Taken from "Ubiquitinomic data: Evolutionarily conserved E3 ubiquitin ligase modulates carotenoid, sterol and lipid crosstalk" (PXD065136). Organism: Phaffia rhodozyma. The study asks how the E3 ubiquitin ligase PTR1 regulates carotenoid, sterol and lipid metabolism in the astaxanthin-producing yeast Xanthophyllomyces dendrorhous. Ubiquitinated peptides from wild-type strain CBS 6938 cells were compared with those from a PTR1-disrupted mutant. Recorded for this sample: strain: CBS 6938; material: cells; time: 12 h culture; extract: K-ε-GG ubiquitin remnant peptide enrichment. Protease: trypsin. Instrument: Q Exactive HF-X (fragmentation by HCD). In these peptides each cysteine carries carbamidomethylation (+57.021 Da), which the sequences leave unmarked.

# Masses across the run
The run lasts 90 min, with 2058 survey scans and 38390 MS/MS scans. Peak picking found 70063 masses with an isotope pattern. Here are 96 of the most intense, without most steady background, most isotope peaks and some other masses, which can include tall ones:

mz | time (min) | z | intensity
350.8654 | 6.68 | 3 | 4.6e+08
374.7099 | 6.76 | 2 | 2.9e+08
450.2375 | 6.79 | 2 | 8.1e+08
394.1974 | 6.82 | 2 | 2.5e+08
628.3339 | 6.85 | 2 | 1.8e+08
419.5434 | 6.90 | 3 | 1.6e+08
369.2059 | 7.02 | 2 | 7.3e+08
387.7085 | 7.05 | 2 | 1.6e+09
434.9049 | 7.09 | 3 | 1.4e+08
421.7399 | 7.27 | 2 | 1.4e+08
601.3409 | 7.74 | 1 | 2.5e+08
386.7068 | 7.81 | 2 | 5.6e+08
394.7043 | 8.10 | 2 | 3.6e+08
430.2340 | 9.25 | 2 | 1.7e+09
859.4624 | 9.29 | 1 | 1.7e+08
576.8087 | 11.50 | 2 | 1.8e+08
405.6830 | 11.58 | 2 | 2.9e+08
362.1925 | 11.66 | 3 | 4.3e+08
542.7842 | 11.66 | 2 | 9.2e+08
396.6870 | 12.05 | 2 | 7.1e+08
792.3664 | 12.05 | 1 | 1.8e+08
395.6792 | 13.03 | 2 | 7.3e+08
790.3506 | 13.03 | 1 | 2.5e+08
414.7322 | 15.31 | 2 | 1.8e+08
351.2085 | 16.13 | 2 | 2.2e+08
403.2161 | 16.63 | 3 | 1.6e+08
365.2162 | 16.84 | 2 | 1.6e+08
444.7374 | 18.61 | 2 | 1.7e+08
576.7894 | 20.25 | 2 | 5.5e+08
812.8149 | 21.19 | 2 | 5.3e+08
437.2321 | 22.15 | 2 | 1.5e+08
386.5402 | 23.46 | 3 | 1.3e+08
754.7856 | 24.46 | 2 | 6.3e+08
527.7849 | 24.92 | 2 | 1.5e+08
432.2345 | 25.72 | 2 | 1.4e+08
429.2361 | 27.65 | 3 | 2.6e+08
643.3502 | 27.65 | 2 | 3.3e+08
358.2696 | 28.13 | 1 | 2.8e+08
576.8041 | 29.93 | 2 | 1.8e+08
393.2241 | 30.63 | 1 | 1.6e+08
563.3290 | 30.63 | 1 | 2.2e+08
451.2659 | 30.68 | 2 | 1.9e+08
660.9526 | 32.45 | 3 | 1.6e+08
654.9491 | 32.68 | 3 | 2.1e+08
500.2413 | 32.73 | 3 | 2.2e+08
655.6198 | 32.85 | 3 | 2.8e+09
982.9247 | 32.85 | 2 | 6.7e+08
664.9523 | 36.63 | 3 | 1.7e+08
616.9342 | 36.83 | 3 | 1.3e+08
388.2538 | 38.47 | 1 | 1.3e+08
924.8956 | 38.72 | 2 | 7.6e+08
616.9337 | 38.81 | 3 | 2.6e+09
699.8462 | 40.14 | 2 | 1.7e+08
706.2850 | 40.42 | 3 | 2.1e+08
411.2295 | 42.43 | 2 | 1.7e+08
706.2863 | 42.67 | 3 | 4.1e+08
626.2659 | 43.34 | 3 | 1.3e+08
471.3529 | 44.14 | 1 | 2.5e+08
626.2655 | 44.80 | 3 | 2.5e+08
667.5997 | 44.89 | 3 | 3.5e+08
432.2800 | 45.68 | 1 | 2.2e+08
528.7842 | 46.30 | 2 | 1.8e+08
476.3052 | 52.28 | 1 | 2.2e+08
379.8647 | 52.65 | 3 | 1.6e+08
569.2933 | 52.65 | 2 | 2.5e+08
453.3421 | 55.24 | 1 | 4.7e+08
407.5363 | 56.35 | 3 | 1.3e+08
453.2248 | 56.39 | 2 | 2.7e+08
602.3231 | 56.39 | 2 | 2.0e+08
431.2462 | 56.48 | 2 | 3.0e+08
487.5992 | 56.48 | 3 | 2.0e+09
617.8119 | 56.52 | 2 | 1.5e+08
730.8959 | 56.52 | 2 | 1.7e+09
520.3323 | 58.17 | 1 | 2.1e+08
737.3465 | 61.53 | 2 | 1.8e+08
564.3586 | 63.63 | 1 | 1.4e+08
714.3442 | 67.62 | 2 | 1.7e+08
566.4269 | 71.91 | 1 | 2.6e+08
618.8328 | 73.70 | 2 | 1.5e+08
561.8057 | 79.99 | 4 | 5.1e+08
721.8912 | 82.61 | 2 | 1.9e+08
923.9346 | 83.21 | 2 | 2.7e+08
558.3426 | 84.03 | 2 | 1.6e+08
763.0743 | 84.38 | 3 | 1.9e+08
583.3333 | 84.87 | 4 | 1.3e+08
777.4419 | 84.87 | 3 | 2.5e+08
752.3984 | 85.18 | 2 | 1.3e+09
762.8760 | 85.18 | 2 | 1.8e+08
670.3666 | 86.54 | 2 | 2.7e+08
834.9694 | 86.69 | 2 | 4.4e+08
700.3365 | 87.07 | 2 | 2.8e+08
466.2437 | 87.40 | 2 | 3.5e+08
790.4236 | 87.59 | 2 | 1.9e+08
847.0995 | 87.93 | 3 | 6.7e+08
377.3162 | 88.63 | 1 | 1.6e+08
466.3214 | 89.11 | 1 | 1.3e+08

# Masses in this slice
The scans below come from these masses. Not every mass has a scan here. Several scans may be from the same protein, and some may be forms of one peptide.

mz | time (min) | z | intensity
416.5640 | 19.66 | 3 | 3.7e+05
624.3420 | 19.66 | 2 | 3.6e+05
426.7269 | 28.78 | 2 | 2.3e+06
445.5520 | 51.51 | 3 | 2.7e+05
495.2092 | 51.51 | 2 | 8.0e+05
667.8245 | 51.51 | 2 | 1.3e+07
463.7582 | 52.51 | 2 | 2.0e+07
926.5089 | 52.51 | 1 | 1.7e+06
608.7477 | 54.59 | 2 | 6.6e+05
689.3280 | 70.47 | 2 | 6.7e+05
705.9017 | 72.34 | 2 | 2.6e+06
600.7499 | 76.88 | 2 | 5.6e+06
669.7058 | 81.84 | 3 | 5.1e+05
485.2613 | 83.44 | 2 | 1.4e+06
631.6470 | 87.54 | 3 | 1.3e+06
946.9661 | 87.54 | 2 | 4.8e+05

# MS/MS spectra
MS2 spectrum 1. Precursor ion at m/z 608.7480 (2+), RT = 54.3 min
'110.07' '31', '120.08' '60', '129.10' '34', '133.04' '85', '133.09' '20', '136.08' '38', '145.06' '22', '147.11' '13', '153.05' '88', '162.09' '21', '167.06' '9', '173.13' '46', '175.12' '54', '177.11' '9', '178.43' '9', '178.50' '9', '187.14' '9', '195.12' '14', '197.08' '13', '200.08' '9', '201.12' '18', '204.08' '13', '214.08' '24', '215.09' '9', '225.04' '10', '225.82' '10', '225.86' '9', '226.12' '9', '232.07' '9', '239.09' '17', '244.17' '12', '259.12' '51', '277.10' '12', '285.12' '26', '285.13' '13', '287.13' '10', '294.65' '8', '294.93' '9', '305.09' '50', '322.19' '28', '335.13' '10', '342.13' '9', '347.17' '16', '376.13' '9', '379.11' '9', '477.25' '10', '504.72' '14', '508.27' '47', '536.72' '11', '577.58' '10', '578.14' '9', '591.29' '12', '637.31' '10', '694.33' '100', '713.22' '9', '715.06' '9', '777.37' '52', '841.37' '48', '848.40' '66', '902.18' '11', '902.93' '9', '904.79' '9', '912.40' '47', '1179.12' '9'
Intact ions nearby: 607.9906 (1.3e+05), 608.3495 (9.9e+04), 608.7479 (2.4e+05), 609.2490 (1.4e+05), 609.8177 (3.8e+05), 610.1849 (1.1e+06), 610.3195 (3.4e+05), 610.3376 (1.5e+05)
Proposed peptide: SGCAM[+15.9949]GEWFR
Conf.: confident, 99%
Fragment annotation: y1 175.12; y2 322.19; y3 508.27; y4 637.31; y5 694.33; y6 841.37; y7 912.40; y8^2 536.72; b2 145.06; b3 305.09; b4 376.13; y6-CH4SO 777.37; y7-CH4SO 848.40; y8-CH4SO^2 504.72; a3 277.10; int(CAM[+15.9949]) 379.11; immonium F 120.08; immonium C(cam) 133.04

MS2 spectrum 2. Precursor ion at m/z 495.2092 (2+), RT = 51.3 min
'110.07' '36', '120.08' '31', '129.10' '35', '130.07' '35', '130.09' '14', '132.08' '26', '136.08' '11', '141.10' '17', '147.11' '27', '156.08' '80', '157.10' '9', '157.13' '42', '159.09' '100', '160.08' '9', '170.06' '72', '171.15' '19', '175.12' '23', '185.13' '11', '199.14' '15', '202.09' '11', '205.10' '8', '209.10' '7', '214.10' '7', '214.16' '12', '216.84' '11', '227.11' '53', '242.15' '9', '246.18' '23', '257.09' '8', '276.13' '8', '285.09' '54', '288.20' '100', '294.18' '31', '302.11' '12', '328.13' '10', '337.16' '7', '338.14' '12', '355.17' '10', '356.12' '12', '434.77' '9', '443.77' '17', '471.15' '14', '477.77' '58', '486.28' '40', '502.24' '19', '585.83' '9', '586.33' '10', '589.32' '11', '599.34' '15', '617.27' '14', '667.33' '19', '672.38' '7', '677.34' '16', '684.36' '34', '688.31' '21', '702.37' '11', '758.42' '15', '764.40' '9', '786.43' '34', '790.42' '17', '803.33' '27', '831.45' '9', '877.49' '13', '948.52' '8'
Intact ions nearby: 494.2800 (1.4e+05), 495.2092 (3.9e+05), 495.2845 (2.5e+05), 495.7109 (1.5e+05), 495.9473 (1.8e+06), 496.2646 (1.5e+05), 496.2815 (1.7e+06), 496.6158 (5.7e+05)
Proposed peptide: WDADFQAH
Conf.: confident, 99%
Fragment annotation: y1 156.08; y2 227.11; y3 355.17; y4 502.24; y5 617.27; y6 688.31; y7 803.33; b2 302.11; y2-H2O 209.10; y3-H2O 337.16; y3-NH3 338.14; immonium H 110.07; immonium F 120.08; immonium W 159.09

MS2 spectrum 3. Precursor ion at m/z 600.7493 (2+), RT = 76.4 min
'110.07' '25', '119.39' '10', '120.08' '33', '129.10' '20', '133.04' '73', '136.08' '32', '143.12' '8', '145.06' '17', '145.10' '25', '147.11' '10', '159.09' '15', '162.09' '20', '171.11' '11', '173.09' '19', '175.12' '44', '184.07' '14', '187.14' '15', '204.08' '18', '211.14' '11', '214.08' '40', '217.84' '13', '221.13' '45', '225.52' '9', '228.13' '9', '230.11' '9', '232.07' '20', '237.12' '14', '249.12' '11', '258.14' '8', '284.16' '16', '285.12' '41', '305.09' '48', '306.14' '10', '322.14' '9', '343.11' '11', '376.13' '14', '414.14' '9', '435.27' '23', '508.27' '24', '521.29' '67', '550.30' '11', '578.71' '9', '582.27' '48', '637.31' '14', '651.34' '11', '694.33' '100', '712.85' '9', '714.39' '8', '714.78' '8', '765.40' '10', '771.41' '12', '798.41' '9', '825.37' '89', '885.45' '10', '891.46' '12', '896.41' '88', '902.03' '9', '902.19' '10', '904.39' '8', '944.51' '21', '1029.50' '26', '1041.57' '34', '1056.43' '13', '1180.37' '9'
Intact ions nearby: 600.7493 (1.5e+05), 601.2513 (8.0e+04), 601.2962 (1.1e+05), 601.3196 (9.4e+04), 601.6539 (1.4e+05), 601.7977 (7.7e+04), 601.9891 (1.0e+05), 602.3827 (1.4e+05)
Compared with scan 1, the neutral mass is about 16.00 Da lighter. Shared peaks include that scan's b2, b3, b4, y1, y3, y4 and y5. Shifted by that mass: that scan's y6 to 825.37, y7 to 896.41.
Proposed peptide: SGCAMGEWFR
Conf.: confident, 99%
Fragment annotation: y1 175.12; y3 508.27; y4 637.31; y5 694.33; y6 825.37; y7 896.41; y8 1056.43; b2 145.06; b3 305.09; b4 376.13; immonium F 120.08; immonium C(cam) 133.04; immonium W 159.09

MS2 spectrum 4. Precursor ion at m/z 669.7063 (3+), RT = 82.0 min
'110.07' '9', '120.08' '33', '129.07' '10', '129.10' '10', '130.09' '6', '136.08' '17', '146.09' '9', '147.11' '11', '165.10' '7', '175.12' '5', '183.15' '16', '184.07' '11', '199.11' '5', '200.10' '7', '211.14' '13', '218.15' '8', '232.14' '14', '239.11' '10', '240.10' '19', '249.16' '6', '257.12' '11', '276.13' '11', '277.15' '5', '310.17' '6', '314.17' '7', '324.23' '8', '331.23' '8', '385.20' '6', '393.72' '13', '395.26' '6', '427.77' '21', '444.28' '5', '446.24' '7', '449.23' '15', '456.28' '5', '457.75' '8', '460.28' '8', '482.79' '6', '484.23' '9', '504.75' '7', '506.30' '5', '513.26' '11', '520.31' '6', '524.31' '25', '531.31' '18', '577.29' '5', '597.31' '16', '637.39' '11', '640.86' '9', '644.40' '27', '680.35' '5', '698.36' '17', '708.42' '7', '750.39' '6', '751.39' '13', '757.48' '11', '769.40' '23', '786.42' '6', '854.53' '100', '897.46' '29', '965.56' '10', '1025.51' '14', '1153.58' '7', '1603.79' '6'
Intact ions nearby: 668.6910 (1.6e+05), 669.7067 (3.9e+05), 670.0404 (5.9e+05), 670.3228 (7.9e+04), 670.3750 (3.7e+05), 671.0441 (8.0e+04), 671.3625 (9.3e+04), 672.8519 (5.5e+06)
Proposed peptide: FQAHLTAQQQPLLAEIAK
Conf.: confident, 99%
Fragment annotation: y1 147.11; y2 218.15; y3 331.23; y4 460.28; y5 531.31; y6 644.40; y7 757.48; y8 854.53; y8^2 427.77; b2 276.13; b4 484.23; b5 597.31; b6 698.36; b7 769.40; b7^2 385.20; b8 897.46; b8^2 449.23; b9 1025.51; b9^2 513.26; b10 1153.58; b10^2 577.29; y1-H2O 129.10; y1-NH3 130.09; y9-NH3 965.56; y9-H2O^2 482.79; b6-H2O 680.35; b7-H2O 751.39; b9-NH3^2 504.75; int(PL-CO) 183.15; int(QA) 200.10; int(PL) 211.14; int(QQ) 257.12; int(LAE) 314.17; int(PLL) 324.23; int(PLLA) 395.26; int(PLLAE) 524.31; int(PLLAEI) 637.39; immonium H 110.07; immonium F 120.08

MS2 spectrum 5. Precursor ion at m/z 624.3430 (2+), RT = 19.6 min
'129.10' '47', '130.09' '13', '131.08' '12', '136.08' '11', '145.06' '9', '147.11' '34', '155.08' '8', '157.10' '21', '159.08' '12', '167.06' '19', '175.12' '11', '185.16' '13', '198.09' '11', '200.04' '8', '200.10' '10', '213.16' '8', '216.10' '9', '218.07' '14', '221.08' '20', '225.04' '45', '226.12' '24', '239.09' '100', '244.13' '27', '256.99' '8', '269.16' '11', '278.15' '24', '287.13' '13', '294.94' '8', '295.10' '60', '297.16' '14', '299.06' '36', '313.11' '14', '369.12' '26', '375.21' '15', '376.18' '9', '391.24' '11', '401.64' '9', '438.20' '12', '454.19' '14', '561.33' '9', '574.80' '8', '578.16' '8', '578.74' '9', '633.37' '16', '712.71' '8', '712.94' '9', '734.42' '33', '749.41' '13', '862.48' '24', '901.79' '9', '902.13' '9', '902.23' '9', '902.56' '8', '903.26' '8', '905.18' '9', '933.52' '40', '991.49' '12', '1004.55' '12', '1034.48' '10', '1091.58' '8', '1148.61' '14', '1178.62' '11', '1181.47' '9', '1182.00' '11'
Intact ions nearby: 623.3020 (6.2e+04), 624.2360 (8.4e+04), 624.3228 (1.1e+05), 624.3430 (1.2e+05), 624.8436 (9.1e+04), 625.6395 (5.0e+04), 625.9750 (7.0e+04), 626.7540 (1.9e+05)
Proposed peptide: VGSAAQTK[+114.0429]IMK
Conf.: confident, 99%
Fragment annotation: y1 147.11; y2 278.15; y3 391.24; y4 633.37; y5 734.42; y6 862.48; y7 933.52; y8 1004.55; y9 1091.58; y10 1148.61; b2 157.10; b3 244.13; y1-NH3 130.09; b3-H2O 226.12; b4-H2O 297.16; a2 129.10; int(GSA-H2O) 198.09; int(GSA) 216.10; int(GSAA) 287.13

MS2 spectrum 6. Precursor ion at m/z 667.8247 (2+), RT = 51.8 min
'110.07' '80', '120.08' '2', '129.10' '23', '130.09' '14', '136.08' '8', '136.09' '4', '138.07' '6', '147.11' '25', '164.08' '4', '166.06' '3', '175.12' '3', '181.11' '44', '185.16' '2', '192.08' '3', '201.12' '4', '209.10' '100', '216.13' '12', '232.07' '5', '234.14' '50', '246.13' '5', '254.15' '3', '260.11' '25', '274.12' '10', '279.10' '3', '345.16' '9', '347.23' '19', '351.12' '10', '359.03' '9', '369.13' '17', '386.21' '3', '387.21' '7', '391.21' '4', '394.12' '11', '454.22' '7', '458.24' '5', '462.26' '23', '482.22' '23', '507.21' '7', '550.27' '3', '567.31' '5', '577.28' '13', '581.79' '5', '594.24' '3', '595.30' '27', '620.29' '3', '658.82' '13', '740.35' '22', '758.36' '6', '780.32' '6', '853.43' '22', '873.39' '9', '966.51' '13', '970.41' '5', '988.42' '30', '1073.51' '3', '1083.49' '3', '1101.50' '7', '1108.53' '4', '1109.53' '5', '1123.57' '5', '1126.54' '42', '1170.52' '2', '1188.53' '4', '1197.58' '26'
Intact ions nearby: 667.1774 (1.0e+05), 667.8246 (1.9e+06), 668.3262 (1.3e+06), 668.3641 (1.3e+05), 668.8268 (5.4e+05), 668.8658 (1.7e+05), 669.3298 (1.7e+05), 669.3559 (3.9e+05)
Proposed peptide: HACIIYDDLSK
Conf.: confident, 99%
Fragment annotation: y1 147.11; y2 234.14; y3 347.23; y4 462.26; y5 577.28; y6 740.35; y7 853.43; y8 966.51; y9 1126.54; y10 1197.58; b2 209.10; b3 369.13; b4 482.22; b5 595.30; b6 758.36; b7 873.39; b8 988.42; b9 1101.50; b10 1188.53; y1-H2O 129.10; y1-NH3 130.09; y2-H2O 216.13; y9-H2O 1108.53; b3-H2O 351.12; b8-H2O 970.41; b9-H2O 1083.49; b10-H2O 1170.52; a2 181.11; a4 454.22; a5 567.31; a9 1073.51; p-H2O^2 658.82; int(LS) 201.12; int(AC) 232.07; int(CI-CO) 246.13; int(CI) 274.12; int(YD) 279.10; int(ACI) 345.16; int(CII) 387.21; int(YDD) 394.12; int(ACII) 458.24; int(IYDD) 507.21; int(CIIY) 550.27; immonium H 110.07; immonium Y 136.08; y9-H2O+i 1109.53

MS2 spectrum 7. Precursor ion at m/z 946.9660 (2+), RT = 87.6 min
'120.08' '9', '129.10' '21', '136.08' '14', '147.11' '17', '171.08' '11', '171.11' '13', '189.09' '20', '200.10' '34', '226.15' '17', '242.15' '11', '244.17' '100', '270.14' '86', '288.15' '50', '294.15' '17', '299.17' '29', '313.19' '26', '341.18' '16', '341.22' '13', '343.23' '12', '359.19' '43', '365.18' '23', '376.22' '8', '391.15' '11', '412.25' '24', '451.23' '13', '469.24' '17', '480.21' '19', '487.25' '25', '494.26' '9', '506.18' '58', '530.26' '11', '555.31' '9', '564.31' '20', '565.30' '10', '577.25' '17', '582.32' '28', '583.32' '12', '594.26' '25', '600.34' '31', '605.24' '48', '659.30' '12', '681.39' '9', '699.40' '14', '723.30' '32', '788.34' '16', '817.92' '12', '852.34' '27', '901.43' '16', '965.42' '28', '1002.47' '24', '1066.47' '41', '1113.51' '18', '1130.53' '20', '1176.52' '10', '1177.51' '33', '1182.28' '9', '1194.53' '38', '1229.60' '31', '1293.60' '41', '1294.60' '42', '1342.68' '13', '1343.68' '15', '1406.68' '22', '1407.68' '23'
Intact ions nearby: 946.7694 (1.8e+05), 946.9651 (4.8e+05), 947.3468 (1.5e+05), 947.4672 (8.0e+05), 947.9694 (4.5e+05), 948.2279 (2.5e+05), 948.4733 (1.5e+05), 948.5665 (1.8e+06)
Proposed peptide: STVAQLVQTLEENDAM[+15.9949]K
Conf.: confident, 99%
Fragment annotation: y1 147.11; y2 294.15; y3 365.18; y4 480.21; y5 594.26; y6 723.30; y7 852.34; y8 965.42; y9 1066.47; y10 1194.53; y11 1293.60; y12 1406.68; b2 189.09; b3 288.15; b4 359.19; b5 487.25; b6 600.34; b7 699.40; y1-H2O 129.10; y5-CH4SO 530.26; y6-CH4SO 659.30; y7-CH4SO 788.34; y8-CH4SO 901.43; y9-CH4SO 1002.47; y10-CH4SO 1130.53; y10-H2O 1176.52; y10-NH3 1177.51; y11-CH4SO 1229.60; y12-CH4SO 1342.68; b2-H2O 171.08; b3-H2O 270.14; b4-H2O 341.18; b5-H2O 469.24; b6-H2O 582.32; b7-H2O 681.39; int(VA) 171.11; int(AQ) 200.10; int(QL) 242.15; int(VAQ) 299.17; int(AQL) 313.19; int(QLV) 341.22; int(VAQL) 412.25; y11+i 1294.60; y12-CH4SO+i 1343.68; y12+i 1407.68

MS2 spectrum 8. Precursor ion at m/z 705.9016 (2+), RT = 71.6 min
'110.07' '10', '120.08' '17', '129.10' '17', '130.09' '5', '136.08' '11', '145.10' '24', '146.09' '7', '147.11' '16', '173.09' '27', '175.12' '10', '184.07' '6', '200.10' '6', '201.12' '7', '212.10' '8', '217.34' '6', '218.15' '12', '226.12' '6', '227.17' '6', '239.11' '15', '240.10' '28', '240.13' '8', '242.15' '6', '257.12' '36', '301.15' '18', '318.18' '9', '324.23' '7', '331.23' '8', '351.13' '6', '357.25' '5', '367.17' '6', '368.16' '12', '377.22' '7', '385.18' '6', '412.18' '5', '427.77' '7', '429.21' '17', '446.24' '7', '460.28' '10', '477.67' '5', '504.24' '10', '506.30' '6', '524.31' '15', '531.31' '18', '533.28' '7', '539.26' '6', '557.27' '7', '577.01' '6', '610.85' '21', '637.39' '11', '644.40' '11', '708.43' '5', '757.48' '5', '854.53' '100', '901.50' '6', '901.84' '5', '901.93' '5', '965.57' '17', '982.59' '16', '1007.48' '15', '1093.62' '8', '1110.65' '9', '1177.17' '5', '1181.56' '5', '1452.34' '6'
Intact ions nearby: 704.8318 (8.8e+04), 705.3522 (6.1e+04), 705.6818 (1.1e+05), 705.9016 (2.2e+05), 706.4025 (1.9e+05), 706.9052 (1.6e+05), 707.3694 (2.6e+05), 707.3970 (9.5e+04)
Against scan 4, the neutral mass is about 596.31 Da lighter. Recurring here: that scan's y2, y3, y4, y5, y6, y7, y8 and y8^2. Moved by the same mass: that scan's b7 to 173.09 (b2 here), b8 to 301.15 (b3 here), b9 to 429.21 (b4 here), b10 to 557.27 (b5 here).
Proposed peptide: TAQQQPLLAEIAK
Conf.: confident, 99%
Fragment annotation: y1 147.11; y2 218.15; y3 331.23; y4 460.28; y5 531.31; y6 644.40; y7 757.48; y8 854.53; y8^2 427.77; y9 982.59; y10 1110.65; b2 173.09; b3 301.15; b4 429.21; b5 557.27; y1-H2O 129.10; y1-NH3 130.09; y2-NH3 201.12; y9-NH3 965.57; y10-NH3 1093.62; y11-H2O^2 610.85; b4-NH3 412.18; b5-H2O 539.26; a2 145.10; int(AQ) 200.10; int(QP) 226.12; int(LL) 227.17; int(QQ) 257.12; int(PLL) 324.23; int(QQQ) 385.18; int(PLLAE) 524.31; int(PLLAEI) 637.39

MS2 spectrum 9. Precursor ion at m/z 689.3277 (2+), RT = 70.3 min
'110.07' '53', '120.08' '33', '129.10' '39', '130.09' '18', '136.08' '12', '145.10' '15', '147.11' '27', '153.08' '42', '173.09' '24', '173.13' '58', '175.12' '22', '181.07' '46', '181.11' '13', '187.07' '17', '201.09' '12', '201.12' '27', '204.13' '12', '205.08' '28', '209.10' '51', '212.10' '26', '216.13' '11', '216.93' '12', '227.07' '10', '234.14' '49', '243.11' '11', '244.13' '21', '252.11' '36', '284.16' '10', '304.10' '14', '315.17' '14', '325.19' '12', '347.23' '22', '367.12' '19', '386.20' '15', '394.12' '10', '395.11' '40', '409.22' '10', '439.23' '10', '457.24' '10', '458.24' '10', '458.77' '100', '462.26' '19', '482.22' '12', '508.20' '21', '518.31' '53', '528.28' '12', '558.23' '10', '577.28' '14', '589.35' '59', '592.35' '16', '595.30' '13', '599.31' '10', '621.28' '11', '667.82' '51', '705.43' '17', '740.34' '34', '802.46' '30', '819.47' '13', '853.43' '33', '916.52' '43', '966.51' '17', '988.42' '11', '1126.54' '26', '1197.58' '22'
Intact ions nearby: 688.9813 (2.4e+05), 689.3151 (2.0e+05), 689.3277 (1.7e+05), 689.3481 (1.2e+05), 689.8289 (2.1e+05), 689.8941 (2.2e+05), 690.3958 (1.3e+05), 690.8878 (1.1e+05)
Relative to scan 6, this peptide measures about 43.01 Da heavier. The peaks in common include that scan's y3, y4, y5, y6, y7, y8, y9 and y10. Shifted by that mass: scan 6's b2 to 252.11.
Proposed peptide: [+43.0058]-HACIIYDDLSK
Conf.: fairly confident, 90%
Fragment annotation: y1 147.11; y2 234.14; y3 347.23; y4 462.26; y5 577.28; y6 740.34; y7 853.43; y8 966.51; y9 1126.54; y10 1197.58; b1 181.07; b2 252.11; y1-H2O 129.10; y1-NH3 130.09; y2-H2O 216.13; a1 153.08; int(YDD) 394.12; int(ACII) 458.24; immonium H 110.07; immonium Y 136.08

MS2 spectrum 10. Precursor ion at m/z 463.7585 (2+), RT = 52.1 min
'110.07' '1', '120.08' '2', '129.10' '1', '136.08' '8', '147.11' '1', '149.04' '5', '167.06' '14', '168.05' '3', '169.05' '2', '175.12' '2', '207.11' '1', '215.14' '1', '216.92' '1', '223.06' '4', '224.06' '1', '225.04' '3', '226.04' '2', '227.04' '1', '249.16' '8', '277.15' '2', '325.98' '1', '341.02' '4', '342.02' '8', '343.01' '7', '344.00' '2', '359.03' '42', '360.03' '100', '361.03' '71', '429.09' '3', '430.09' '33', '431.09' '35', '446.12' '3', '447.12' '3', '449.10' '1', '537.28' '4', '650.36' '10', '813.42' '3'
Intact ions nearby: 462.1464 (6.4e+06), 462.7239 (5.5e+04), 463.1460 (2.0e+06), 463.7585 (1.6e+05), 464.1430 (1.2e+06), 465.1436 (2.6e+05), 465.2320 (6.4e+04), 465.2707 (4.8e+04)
Proposed peptide: LYLAQYR
Conf.: fairly confident, 90%
Fragment annotation: y1 175.12; y4 537.28; y5 650.36; y6 813.42; b2 277.15; a2 249.16; immonium Y 136.08

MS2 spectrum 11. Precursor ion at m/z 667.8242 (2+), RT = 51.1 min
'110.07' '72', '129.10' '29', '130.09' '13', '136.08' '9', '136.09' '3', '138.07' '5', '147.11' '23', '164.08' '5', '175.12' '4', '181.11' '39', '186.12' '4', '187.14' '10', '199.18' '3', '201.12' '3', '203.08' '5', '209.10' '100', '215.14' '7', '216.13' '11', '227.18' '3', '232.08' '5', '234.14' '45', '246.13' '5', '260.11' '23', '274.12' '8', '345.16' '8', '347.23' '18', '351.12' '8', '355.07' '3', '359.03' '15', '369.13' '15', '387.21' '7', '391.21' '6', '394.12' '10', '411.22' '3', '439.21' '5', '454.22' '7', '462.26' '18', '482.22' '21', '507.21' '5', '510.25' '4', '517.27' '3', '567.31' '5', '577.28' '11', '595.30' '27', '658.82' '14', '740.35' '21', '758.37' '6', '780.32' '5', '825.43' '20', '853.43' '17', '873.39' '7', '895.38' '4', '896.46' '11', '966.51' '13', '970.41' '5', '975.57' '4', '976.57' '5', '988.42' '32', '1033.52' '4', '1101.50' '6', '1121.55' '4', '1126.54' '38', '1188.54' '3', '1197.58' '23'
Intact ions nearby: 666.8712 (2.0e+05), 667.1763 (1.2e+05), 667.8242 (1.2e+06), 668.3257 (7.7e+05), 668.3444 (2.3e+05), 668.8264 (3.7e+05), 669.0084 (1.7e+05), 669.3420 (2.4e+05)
Same precursor as scan 6. Shared peaks include scan 6's y3, y4, y5, y6, y7, y8, y9 and y10.
Proposed peptide: HACIIYDDLSK
Conf.: confident, 99%
Fragment annotation: y1 147.11; y2 234.14; y3 347.23; y4 462.26; y5 577.28; y6 740.35; y7 853.43; y8 966.51; y9 1126.54; y10 1197.58; b2 209.10; b3 369.13; b4 482.22; b5 595.30; b6 758.37; b7 873.39; b8 988.42; b9 1101.50; b10 1188.54; y1-H2O 129.10; y1-NH3 130.09; y2-H2O 216.13; b3-H2O 351.12; b8-H2O 970.41; a2 181.11; a4 454.22; a5 567.31; p-H2O^2 658.82; int(II-CO) 199.18; int(LS) 201.12; int(II) 227.18; int(AC) 232.08; int(CI-CO) 246.13; int(CI) 274.12; int(ACI) 345.16; int(CII) 387.21; int(YDD) 394.12; int(IYDD) 507.21; immonium H 110.07; immonium Y 136.08

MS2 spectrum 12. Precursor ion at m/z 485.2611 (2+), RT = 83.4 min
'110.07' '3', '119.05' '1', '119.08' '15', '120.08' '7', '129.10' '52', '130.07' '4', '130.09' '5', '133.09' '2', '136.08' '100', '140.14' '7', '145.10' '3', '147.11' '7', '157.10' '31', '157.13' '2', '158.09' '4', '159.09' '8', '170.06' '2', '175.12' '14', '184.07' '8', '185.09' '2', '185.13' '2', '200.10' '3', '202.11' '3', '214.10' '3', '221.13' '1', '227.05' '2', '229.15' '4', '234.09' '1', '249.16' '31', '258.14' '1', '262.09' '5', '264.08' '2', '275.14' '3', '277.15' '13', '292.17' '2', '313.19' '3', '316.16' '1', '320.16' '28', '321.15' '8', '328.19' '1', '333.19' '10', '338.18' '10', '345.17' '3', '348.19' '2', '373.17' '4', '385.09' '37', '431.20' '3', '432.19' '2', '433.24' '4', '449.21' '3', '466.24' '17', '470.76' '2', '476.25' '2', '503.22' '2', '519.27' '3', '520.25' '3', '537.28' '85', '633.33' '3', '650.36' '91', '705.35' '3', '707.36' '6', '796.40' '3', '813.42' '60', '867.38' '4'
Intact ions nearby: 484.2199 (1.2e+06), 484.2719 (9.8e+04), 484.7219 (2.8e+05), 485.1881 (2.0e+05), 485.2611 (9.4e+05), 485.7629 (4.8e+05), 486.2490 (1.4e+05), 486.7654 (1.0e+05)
Compared with scan 10, this peptide measures about 43.01 Da heavier. Shared peaks include that scan's y1, y4, y5 and y6. Moved by the same mass: that scan's b2 to 320.16.
Proposed peptide: [+43.0058]-LYLAQYR
Conf.: fairly confident, 85%
Other contenders: something unlisted - doubtful, 15%
Fragment annotation: y1 175.12; y2 338.18; y3 466.24; y4 537.28; y5 650.36; y6 813.42; b1 157.10; b2 320.16; b3 433.24; y1-NH3 158.09; y2-NH3 321.15; y3-NH3 449.21; y4-H2O 519.27; y4-NH3 520.25; y5-NH3 633.33; y6-NH3 796.40; a1 129.10; a2 292.17; p-H2O^2 476.25; int(LA-CO) 157.13; int(LA) 185.13; int(AQ) 200.10; int(YL-CO) 249.16; int(YL) 277.15; int(LAQ) 313.19; int(YLA) 348.19; immonium Y 136.08

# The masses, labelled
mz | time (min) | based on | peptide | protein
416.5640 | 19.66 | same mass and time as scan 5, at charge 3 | VGSAAQTK[+114.0429]IMK | ATP synthase subunit alpha (A0A0F7SX45)
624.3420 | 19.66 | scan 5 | VGSAAQTK[+114.0429]IMK | ATP synthase subunit alpha (A0A0F7SX45)
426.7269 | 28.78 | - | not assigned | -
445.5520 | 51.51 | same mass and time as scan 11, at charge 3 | HACIIYDDLSK | ATP synthase subunit alpha (A0A0F7SX45)
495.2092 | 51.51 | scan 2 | WDADFQAH | ATP synthase subunit alpha (A0A0F7SX45)
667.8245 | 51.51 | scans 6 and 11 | HACIIYDDLSK | ATP synthase subunit alpha (A0A0F7SX45)
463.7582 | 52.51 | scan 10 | LYLAQYR | ATP synthase subunit alpha (A0A0F7SX45)
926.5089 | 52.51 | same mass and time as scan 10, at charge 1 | LYLAQYR | ATP synthase subunit alpha (A0A0F7SX45)
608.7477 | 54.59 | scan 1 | SGCAM[+15.9949]GEWFR | ATP synthase subunit alpha (A0A0F7SX45)
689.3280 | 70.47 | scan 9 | [+43.0058]-HACIIYDDLSK | ATP synthase subunit alpha (A0A0F7SX45)
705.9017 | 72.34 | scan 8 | TAQQQPLLAEIAK | ATP synthase subunit alpha (A0A0F7SX45)
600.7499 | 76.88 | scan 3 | SGCAMGEWFR | ATP synthase subunit alpha (A0A0F7SX45)
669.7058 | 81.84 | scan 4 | FQAHLTAQQQPLLAEIAK | ATP synthase subunit alpha (A0A0F7SX45)
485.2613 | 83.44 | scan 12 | [+43.0058]-LYLAQYR | ATP synthase subunit alpha (A0A0F7SX45)
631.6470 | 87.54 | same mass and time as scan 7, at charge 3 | STVAQLVQTLEENDAM[+15.9949]K | ATP synthase subunit alpha (A0A0F7SX45)
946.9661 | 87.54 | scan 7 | STVAQLVQTLEENDAM[+15.9949]K | ATP synthase subunit alpha (A0A0F7SX45)

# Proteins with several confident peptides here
- Scans 1, 2, 3, 4, 5, 6, 7, 8, 9, 10, 11 and 12: 8 peptides of ATP synthase subunit alpha (A0A0F7SX45, Phaffia rhodozyma). These scans cover residues 245-261, 283-292, 297-307, 408-418, 426-432 and 498-519 of its 544 residues.